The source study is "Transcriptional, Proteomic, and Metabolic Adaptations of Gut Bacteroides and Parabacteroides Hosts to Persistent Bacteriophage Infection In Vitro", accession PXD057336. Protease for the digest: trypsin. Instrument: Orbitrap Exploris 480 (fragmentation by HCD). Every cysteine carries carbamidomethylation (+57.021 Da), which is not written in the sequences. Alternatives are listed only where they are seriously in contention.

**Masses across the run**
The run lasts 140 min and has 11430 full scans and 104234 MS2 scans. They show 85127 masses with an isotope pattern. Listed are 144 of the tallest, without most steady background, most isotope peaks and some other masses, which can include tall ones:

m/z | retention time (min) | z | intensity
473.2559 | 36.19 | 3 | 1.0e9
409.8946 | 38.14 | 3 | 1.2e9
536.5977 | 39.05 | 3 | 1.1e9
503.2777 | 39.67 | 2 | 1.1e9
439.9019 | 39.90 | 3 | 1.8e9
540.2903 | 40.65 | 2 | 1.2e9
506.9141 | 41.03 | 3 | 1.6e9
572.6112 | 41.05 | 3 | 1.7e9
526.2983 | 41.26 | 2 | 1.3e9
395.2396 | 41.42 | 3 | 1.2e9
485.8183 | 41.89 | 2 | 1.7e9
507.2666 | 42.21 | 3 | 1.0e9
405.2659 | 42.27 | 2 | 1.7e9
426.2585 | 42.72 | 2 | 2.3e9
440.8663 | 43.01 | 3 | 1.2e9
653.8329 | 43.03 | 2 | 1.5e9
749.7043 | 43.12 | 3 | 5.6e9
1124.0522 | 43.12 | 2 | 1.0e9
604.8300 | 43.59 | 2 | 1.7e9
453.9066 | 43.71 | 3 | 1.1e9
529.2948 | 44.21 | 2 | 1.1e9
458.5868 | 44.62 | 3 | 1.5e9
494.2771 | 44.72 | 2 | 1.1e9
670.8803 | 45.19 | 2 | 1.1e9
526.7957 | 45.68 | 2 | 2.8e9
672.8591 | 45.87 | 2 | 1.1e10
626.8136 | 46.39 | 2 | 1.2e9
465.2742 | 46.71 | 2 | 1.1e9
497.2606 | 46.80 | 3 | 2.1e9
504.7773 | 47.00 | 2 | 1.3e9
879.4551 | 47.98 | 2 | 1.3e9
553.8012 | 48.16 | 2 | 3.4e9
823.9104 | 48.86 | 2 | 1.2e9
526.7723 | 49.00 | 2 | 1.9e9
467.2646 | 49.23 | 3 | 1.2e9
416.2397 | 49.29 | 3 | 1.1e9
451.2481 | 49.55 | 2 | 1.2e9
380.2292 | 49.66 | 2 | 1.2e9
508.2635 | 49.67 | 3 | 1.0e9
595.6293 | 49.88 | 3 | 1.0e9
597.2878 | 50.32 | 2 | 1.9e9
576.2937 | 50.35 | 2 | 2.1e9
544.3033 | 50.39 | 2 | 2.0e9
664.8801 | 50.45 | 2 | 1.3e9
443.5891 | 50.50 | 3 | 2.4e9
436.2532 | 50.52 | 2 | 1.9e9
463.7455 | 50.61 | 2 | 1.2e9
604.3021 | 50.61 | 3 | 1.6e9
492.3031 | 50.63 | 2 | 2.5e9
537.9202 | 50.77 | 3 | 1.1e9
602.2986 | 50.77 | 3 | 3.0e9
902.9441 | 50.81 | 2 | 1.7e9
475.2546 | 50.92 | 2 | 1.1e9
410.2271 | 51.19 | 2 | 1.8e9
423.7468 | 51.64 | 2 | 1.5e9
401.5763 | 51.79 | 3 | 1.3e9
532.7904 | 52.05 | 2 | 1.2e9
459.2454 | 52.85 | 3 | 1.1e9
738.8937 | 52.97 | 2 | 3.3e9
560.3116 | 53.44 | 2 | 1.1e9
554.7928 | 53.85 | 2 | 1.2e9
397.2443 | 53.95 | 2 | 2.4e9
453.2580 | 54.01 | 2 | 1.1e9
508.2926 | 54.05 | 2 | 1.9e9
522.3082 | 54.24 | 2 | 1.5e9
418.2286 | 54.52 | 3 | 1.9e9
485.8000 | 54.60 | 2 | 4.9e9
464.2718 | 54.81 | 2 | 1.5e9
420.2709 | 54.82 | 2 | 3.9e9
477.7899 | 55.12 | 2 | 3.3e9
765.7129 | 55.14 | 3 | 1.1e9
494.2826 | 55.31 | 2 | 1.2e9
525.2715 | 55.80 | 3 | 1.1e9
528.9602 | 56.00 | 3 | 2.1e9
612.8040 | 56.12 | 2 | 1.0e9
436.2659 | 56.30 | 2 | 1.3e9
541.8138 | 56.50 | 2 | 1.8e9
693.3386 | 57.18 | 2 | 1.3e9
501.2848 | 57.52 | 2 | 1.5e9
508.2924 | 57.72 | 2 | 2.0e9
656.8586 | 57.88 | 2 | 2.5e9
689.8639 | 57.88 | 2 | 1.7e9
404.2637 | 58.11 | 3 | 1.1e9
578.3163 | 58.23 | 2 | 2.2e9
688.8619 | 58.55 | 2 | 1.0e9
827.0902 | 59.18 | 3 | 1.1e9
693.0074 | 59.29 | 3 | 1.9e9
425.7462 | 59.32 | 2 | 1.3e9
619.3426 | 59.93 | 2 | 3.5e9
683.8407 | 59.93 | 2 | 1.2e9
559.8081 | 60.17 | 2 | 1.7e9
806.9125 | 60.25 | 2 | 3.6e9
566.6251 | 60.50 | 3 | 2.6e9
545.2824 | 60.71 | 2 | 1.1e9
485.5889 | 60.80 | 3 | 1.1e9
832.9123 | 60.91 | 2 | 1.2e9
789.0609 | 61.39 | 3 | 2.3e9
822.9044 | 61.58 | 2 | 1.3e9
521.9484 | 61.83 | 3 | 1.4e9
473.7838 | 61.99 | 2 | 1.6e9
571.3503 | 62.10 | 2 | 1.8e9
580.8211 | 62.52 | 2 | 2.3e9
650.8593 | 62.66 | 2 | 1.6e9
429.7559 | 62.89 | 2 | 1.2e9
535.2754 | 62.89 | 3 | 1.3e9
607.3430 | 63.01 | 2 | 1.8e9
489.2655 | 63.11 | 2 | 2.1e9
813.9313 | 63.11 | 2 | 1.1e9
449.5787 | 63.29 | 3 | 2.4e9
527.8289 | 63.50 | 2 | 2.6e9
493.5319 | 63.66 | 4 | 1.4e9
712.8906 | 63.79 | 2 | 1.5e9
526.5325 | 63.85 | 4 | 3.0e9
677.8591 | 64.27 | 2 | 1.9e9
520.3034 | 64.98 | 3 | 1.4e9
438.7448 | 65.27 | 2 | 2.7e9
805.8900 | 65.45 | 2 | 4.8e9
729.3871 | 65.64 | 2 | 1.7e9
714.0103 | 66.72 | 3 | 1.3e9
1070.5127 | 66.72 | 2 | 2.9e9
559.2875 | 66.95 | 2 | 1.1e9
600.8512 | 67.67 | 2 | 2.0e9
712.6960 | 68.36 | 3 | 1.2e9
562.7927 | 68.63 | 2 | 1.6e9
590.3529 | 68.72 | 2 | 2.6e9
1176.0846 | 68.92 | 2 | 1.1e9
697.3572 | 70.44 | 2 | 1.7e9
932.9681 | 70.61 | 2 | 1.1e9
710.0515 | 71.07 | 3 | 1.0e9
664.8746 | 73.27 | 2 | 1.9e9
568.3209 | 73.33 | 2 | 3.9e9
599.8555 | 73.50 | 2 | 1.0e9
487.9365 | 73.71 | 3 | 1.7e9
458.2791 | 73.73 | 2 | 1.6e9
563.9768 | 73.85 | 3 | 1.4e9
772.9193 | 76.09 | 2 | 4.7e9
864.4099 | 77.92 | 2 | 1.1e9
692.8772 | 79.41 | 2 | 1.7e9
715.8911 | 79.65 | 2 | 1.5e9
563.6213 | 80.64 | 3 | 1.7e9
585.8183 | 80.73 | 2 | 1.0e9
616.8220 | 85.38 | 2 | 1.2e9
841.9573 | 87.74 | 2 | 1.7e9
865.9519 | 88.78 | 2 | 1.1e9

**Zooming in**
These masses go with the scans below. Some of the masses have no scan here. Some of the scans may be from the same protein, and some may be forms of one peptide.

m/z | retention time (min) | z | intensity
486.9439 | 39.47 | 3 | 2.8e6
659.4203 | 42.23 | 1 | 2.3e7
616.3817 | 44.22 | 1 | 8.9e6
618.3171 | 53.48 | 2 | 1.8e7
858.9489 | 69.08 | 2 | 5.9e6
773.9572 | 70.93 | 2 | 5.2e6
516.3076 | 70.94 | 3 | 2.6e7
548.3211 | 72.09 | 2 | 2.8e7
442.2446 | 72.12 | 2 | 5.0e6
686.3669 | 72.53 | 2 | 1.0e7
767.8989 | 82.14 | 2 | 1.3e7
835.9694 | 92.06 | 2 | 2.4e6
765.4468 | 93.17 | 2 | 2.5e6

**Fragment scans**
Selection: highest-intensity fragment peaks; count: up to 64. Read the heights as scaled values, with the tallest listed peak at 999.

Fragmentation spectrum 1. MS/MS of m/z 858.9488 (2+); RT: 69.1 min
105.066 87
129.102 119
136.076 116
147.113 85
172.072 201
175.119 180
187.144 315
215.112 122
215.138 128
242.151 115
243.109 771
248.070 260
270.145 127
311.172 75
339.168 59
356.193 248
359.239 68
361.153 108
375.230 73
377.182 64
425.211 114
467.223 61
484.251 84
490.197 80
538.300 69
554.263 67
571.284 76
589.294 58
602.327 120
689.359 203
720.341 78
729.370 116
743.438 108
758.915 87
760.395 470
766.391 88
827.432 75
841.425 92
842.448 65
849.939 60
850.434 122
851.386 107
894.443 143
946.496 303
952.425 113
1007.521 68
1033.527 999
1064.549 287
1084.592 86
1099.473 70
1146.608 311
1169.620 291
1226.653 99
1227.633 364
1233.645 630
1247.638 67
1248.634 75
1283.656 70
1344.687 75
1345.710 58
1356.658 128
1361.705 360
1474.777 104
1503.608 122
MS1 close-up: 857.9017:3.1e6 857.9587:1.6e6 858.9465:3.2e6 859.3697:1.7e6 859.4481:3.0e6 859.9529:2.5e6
Labelled peaks: 1033.527 is y11, 243.109 is b3, 1233.645 is y13, 760.395 is y8, 1361.705 is y14, 1146.608 is y12, 946.496 is y10, 356.193 is b4, 689.359 is y7, 172.072 is b2, 175.119 is y1, 850.434 is parent-17^2, 215.112 is a3, 602.327 is y6, 242.151 is int. LQ, 1474.777 is y15, 484.251 is b5, 571.284 is b6, 1344.687 is y14-17, 359.239 is y3, 554.263 is b6-17, 467.223 is b5-17, 849.939 is parent-18^2, 339.168 is b4-17
Leading candidate: NGALQSISSVASGGEIAR (secure, 99%)
From: DNA repair protein RecN (recN, A0A6N2W079, Bacteroides intestinalis)

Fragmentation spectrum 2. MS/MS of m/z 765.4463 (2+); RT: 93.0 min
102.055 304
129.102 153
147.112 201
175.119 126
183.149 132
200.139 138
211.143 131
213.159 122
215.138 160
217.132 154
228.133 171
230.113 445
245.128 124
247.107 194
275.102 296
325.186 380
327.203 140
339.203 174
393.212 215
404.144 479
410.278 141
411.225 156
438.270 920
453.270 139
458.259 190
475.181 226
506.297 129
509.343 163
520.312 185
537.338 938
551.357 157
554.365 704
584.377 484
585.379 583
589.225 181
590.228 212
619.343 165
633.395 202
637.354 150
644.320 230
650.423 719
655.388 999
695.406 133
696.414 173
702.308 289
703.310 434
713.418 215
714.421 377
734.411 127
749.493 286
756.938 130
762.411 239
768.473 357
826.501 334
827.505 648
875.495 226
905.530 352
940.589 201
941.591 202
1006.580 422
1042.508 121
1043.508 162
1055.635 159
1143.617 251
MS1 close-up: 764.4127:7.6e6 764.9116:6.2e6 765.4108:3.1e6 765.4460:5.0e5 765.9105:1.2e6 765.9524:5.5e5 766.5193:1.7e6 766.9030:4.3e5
Labelled peaks: 655.388 is y6, 1006.580 is y9, 768.473 is y7, 905.530 is y8, 762.411 is b7, 875.495 is b8, 393.212 is b4-18, 411.225 is b4, 453.270 is y8^2, 756.938 is parent-17^2, 506.297 is b5-18, 175.119 is y1
Leading candidate: (pyro)-QVISITHLPQIAAR (probable, 90%)
From: DNA repair protein RecN (recN, A0A6N2W079, Bacteroides intestinalis)

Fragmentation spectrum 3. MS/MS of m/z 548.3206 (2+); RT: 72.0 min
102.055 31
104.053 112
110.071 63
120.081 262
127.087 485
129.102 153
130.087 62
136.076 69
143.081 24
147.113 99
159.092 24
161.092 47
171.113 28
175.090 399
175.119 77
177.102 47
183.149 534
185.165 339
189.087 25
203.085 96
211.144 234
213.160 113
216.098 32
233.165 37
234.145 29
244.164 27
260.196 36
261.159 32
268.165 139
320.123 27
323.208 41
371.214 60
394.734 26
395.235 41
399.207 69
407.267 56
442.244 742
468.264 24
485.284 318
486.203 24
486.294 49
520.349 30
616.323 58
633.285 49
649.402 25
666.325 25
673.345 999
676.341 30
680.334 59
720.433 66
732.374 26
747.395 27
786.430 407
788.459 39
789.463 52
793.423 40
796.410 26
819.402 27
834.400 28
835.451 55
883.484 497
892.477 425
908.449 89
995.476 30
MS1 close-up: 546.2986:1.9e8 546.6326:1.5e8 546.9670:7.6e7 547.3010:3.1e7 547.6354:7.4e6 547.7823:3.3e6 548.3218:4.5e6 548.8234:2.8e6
Labelled peaks: 673.345 is y6, 442.244 is y8^2, 183.149 is int. PL-28, 883.484 is y8, 786.430 is y7, 185.165 is a2, 485.284 is y4, 211.144 is int. PL, 268.165 is int. PLG, 213.160 is b2, 104.053 is immonium M, 175.119 is y1, 399.207 is int. PLGM, 616.323 is y5, 171.113 is int. LG
Leading candidate: LVPLGMPNVR (secure, 99%)
From: DNA repair protein RecN (recN, A0A6N2W079, Bacteroides intestinalis)
Probably mixed in: AMGDAELFIK/2 at m/z 547.78, with 147.113 is y1, 203.085 is b2, 260.196 is y2, 407.267 is y3, 520.349 is y4, 720.433 is y6, 835.451 is y7, 892.477 is y8

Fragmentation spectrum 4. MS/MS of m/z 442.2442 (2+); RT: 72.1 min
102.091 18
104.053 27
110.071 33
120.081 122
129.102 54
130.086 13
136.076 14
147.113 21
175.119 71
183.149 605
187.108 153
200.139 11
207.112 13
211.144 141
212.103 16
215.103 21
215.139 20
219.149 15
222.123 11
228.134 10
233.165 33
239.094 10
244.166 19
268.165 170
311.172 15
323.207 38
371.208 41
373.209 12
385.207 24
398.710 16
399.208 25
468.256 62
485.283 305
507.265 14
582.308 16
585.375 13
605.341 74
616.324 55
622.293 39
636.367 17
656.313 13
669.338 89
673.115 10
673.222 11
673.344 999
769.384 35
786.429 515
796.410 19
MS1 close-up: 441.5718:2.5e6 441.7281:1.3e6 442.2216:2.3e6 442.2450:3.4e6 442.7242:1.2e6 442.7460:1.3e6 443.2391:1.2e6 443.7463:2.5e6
Compared with scan 3, this peptide measures about 212.15 Da lighter. The two peak together, so the shorter may have broken off the longer in the ion source. The peaks in common include that scan's y1, y4, y5, y6 and y7.
Labelled peaks: 673.344 is y6, 183.149 is a2, 786.429 is y7, 485.283 is y4, 268.165 is b3, 211.144 is b2, 175.119 is y1, 468.256 is y4-17, 616.324 is y5, 371.208 is a4, 104.053 is immonium M, 399.208 is b4, 385.207 is y7-17^2, 212.103 is int. PN, 311.172 is int. PNV, 656.313 is y6-17
Leading candidate: PLGMPNVR (secure, 99%)
From: DNA repair protein RecN (recN, A0A6N2W079, Bacteroides intestinalis)

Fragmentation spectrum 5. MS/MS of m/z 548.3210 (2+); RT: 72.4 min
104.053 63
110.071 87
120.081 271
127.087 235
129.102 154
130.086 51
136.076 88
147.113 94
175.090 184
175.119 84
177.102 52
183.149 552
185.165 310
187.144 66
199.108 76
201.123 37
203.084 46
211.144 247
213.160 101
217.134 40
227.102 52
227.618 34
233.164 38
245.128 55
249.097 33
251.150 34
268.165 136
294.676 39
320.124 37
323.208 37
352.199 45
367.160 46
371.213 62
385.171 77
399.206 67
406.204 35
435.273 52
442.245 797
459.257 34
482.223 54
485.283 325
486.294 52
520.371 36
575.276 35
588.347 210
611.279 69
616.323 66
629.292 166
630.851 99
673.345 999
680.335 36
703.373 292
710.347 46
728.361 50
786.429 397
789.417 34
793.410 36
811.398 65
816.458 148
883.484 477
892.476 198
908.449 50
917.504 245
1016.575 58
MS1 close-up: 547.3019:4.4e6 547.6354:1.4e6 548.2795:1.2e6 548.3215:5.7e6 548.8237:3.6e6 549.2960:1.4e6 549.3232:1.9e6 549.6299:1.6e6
The same precursor as scan 3 and at about the same time. Shared peaks include scan 3's b2, y1, y4, y5, y6, y7, y8 and y8^2.
Labelled peaks: 673.345 is y6, 442.245 is y8^2, 183.149 is int. PL-28, 883.484 is y8, 786.429 is y7, 485.283 is y4, 185.165 is a2, 211.144 is int. PL, 268.165 is int. PLG, 213.160 is b2, 175.119 is y1, 399.206 is int. PLGM, 616.323 is y5, 104.053 is immonium M
Leading candidate: LVPLGMPNVR (secure, 99%)
From: DNA repair protein RecN (recN, A0A6N2W079, Bacteroides intestinalis)

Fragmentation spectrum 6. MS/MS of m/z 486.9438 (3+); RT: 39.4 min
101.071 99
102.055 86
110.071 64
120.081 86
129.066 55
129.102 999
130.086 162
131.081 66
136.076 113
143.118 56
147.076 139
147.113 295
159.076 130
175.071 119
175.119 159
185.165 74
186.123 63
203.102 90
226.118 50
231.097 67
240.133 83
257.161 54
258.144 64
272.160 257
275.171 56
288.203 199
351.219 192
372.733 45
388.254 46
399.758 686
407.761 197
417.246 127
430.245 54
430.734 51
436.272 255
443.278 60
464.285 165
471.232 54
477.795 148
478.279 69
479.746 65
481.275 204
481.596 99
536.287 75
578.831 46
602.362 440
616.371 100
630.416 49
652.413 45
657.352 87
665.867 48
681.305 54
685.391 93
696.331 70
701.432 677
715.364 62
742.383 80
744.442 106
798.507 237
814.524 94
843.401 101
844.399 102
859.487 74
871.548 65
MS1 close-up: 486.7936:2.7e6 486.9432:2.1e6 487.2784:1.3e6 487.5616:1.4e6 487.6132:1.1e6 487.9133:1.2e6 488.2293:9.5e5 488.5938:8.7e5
Labelled peaks: 129.102 is y1-18, 147.113 is y1, 130.086 is y1-17, 616.371 is y5, 101.071 is immonium Q, 657.352 is y11-17^2, 102.055 is immonium E, 120.081 is b2-18^2, 240.133 is b2-17, 536.287 is b9^2, 859.487 is y7, 478.279 is y8-17^2, 479.746 is b8^2, 258.144 is y2-17, 715.364 is b6, 275.171 is y2, 257.161 is b2, 471.232 is b8-17^2, 430.245 is y7^2, 665.867 is y11^2, 388.254 is y3, 372.733 is y6^2
Leading candidate: KQETLDKDIIQK (uncertain, 50%); else KQETIDKDIIQK (uncertain, 50%)
I/L variants: identical fragment masses.
From: D-inositol 3-phosphate glycosyltransferase (mshA_5, A0A6N2UR54, Bacteroides intestinalis)

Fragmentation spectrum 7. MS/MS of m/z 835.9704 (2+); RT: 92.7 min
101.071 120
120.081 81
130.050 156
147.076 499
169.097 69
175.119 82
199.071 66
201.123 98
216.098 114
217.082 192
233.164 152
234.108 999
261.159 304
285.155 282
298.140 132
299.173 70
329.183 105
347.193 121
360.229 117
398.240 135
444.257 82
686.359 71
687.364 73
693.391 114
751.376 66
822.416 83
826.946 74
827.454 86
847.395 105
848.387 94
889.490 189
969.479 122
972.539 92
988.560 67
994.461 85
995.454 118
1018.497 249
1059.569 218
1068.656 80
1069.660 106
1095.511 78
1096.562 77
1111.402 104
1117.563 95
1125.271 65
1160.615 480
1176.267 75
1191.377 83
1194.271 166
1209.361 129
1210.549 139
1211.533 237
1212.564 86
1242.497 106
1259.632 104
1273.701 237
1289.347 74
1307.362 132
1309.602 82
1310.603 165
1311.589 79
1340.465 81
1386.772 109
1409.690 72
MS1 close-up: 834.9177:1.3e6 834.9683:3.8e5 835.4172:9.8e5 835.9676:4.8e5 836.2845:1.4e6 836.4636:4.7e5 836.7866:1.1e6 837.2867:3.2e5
Labelled peaks: 1160.615 is y12, 285.155 is b3, 1273.701 is y13, 1059.569 is y11, 398.240 is b4, 101.071 is immonium Q, 972.539 is y10, 827.454 is parent-17^2
Leading candidate: VGQLLTSDEGGLLAGLK (probable, 90%)
From: DNA repair protein RecN (recN, A0A6N2W079, Bacteroides intestinalis)

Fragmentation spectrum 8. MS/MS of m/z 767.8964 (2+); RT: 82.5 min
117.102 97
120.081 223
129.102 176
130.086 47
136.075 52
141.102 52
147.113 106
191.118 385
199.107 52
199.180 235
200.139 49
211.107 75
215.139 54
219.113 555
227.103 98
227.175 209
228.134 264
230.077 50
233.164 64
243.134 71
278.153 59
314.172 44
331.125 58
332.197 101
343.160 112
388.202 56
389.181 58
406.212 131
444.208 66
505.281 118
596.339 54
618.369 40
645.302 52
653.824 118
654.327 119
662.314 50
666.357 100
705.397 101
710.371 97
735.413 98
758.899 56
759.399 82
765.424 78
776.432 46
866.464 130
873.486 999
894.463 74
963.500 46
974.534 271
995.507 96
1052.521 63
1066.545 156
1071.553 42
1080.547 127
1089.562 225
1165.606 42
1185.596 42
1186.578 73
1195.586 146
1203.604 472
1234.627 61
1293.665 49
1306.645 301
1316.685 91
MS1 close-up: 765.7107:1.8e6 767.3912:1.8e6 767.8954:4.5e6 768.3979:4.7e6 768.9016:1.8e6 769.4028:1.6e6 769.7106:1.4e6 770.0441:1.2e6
Labelled peaks: 873.486 is y8, 219.113 is b2, 1203.604 is y11, 191.118 is a2, 974.534 is y9, 1089.562 is y10, 120.081 is immonium F, 129.102 is y1-18, 406.212 is y3, 505.281 is y4, 343.160 is int. IND, 147.113 is y1, 705.397 is y6, 332.197 is b3, 1316.685 is y12, 759.399 is parent-18^2+i, 1186.578 is y11-17, 444.208 is int. INDT, 278.153 is y2, 331.125 is int. NDT, 389.181 is y3-17, 388.202 is y3-18, 758.899 is parent-18^2, 596.339 is int. PASLVQ, 199.107 is int. TP, 662.314 is b6, 230.077 is int. ND, 130.086 is y1-17, 776.432 is y7, 1071.553 is y10-18, 1185.596 is y11-18, 618.369 is y5
Leading candidate: AFINDTPASLVQMK (probable, 90%)
From: DNA repair protein RecN (recN, A0A6N2W079, Bacteroides intestinalis)
Probably mixed in: VQPEWEVFATTAR/2 at m/z 767.39, with 228.134 is b2, 666.357 is y6, 765.424 is y7, 894.463 is y8, 1080.547 is y9, 1306.645 is y11

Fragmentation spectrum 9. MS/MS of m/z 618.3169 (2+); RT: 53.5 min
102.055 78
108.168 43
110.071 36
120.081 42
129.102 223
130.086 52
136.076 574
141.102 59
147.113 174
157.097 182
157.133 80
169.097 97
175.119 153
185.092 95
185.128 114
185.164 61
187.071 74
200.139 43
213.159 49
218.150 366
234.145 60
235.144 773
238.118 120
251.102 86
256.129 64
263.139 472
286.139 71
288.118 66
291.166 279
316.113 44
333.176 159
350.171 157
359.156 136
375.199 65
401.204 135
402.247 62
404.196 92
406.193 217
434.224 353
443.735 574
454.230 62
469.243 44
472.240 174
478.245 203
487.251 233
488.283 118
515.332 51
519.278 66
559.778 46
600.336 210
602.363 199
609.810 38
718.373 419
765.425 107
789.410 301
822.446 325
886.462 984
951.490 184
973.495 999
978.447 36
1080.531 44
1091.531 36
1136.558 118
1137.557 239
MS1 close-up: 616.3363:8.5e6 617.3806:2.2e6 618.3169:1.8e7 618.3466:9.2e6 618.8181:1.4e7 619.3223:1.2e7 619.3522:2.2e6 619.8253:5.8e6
Labelled peaks: 973.495 is y9, 886.462 is y8, 235.144 is a2, 136.076 is immonium Y, 443.735 is y8^2, 263.139 is b2, 718.373 is y6, 789.410 is y7, 487.251 is y9^2, 478.245 is y9-18^2, 157.097 is int. SP-28, 350.171 is b3, 175.119 is y1, 238.118 is int. SPA-18, 1136.558 is y10, 488.283 is y4, 185.128 is int. LA, 169.097 is int. PA, 185.092 is int. SP, 251.102 is int. YS, 157.133 is int. LA-28, 102.055 is immonium E, 375.199 is y3, 256.129 is int. SPA, 141.102 is int. PA-28, 559.778 is y10-18^2
Leading candidate: VYSPATELAER (secure, 99%)
From: DNA repair protein RecN (recN, A0A6N2W079, Bacteroides intestinalis)

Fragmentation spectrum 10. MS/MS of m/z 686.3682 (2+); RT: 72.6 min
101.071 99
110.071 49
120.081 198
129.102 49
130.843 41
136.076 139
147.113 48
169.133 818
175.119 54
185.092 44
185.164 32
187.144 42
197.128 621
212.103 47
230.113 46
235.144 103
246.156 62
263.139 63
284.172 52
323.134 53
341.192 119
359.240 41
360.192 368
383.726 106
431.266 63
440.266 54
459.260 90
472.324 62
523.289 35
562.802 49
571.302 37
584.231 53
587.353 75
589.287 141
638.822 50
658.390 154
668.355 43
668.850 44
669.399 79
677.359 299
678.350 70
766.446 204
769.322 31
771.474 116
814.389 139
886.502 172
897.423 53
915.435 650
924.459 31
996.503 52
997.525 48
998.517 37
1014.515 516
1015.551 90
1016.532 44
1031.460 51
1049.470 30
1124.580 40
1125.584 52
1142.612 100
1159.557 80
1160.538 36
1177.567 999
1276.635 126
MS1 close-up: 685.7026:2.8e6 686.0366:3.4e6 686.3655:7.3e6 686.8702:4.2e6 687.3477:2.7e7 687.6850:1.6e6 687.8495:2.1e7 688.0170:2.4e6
Labelled peaks: 677.359 is parent-18^2, 886.502 is y8, 658.390 is y6, 771.474 is y7, 1142.612 is y10, 101.071 is a1, 587.353 is y5, 246.156 is y2, 472.324 is y4, 175.119 is y1, 584.231 is b5-17, 1125.584 is y10-17, 562.802 is y10-18^2, 997.525 is y9-17, 212.103 is b2-18, 230.113 is b2, 359.240 is y3
Leading candidate: QTQQDLADLIAR (secure, 99%)
From: DNA repair protein RecN (recN, A0A6N2W079, Bacteroides intestinalis)

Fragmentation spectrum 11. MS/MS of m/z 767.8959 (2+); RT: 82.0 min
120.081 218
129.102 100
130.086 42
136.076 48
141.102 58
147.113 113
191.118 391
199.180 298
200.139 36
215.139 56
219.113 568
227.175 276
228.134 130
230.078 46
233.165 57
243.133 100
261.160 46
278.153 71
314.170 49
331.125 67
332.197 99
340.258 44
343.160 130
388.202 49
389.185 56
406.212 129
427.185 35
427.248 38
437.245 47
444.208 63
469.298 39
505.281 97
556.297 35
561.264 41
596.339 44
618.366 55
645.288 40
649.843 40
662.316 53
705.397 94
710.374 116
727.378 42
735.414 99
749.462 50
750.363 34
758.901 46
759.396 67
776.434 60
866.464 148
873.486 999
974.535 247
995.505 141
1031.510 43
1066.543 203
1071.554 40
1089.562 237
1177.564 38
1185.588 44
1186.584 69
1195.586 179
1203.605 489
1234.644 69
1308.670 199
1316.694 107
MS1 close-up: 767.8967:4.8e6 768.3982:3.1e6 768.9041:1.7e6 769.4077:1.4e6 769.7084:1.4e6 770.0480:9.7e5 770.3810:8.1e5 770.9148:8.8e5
The same precursor as scan 8 and at about the same time. Shared peaks include scan 8's y5, y6, y7, y8, y9, y10, y11 and y12.
Labelled peaks: 873.486 is y8, 219.113 is b2, 1203.605 is y11, 191.118 is a2, 974.535 is y9, 1089.562 is y10, 120.081 is immonium F, 228.134 is int. IN, 343.160 is int. IND, 406.212 is y3, 147.113 is y1, 1316.694 is y12, 129.102 is y1-18, 332.197 is b3, 505.281 is y4, 705.397 is y6, 278.153 is y2, 1186.584 is y11-17, 759.396 is parent-18^2+i, 331.125 is int. NDT, 444.208 is int. INDT, 776.434 is y7, 233.165 is int. FI-28, 389.185 is y3-17, 618.366 is y5, 662.316 is b6, 388.202 is y3-18, 437.245 is y8^2, 758.901 is parent-18^2, 230.078 is int. ND, 261.160 is int. FI, 596.339 is int. PASLVQ, 1185.588 is y11-18, 130.086 is y1-17, 561.264 is b5, 649.843 is y12-18^2, 1071.554 is y10-18, 645.288 is b6-17, 200.139 is int. IN-28
Leading candidate: AFINDTPASLVQMK (probable, 90%)
From: DNA repair protein RecN (recN, A0A6N2W079, Bacteroides intestinalis)
Probably mixed in: IIIEAEGVSYEIAK/2 at m/z 767.92, with 227.175 is b2, 340.258 is b3, 710.374 is y6, 866.464 is y8, 995.505 is y9, 1066.543 is y10, 1195.586 is y11, 1308.670 is y12

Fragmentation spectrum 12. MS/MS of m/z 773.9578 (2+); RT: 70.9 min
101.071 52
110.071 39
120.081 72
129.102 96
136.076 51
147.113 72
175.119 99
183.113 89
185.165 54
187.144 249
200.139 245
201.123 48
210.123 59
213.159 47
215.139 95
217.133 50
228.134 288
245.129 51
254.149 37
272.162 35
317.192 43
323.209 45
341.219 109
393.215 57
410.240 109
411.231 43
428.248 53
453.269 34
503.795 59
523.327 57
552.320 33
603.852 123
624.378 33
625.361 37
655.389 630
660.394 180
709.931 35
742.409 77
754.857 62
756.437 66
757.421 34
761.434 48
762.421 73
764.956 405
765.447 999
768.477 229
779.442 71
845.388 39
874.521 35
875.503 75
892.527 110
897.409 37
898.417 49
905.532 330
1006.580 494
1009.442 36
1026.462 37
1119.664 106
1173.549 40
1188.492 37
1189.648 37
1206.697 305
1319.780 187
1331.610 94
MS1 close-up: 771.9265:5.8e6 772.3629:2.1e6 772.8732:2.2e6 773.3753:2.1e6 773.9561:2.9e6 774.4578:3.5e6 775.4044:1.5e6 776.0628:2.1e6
Relative to scan 2, this peptide measures about 17.02 Da heavier. Recurring here: that scan's y1, y6, y7, y8, y8^2 and y9. Shifted by that mass: that scan's b4 to 428.248, b7 to 779.442, b8 to 892.527.
Labelled peaks: 765.447 is parent-17^2, 655.389 is y6, 1006.580 is y9, 764.956 is parent-18^2, 905.532 is y8, 1206.697 is y11, 228.134 is b2, 187.144 is int. IT-28, 200.139 is a2, 768.477 is y7, 1319.780 is y12, 660.394 is y12^2, 603.852 is y11^2, 892.527 is b8, 410.240 is b4-18, 341.219 is b3, 1119.664 is y10, 175.119 is y1, 215.139 is int. IT, 183.113 is int. IS-18, 875.503 is b8-17, 762.421 is b7-17, 779.442 is b7, 503.795 is y9^2, 210.123 is b2-18, 523.327 is b5-18, 185.165 is int. VI-28, 428.248 is b4, 101.071 is a1, 761.434 is b7-18, 201.123 is int. IS, 213.159 is int. VI, 323.209 is b3-18, 317.192 is y3, 110.071 is immonium H, 625.361 is b6-17, 874.521 is b8-18, 709.931 is y13^2, 453.269 is y8^2, 624.378 is b6-18
Leading candidate: QVISITHLPQIAAR (secure, 99%)
From: DNA repair protein RecN (recN, A0A6N2W079, Bacteroides intestinalis)

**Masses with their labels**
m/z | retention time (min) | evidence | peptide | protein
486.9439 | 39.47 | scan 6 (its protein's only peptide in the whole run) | KQETLDKDIIQK (I or L uncertain) | D-inositol 3-phosphate glycosyltransferase (A0A6N2UR54) (rests on one peptide)
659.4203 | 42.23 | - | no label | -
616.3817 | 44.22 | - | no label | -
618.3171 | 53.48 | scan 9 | VYSPATELAER | recN
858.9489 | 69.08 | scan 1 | NGALQSISSVASGGEIAR | recN
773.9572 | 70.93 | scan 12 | QVISITHLPQIAAR | recN
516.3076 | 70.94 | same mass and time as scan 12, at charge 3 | QVISITHLPQIAAR | recN
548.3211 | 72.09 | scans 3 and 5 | LVPLGMPNVR | recN
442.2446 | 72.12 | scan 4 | PLGMPNVR | recN
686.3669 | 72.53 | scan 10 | QTQQDLADLIAR | recN
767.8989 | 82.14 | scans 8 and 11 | AFINDTPASLVQMK | recN
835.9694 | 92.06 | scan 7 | VGQLLTSDEGGLLAGLK | recN
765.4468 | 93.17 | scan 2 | (pyro)-QVISITHLPQIAAR | recN

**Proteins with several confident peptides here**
- Scans 1, 2, 3, 4, 5, 7, 8, 9, 10, 11 and 12: 8 peptides of DNA repair protein RecN (recN, A0A6N2W079, Bacteroides intestinalis). These scans cover residues 104-117, 167-178, 229-245, 257-267, 382-391, 419-436 and 484-497 of its 554 residues.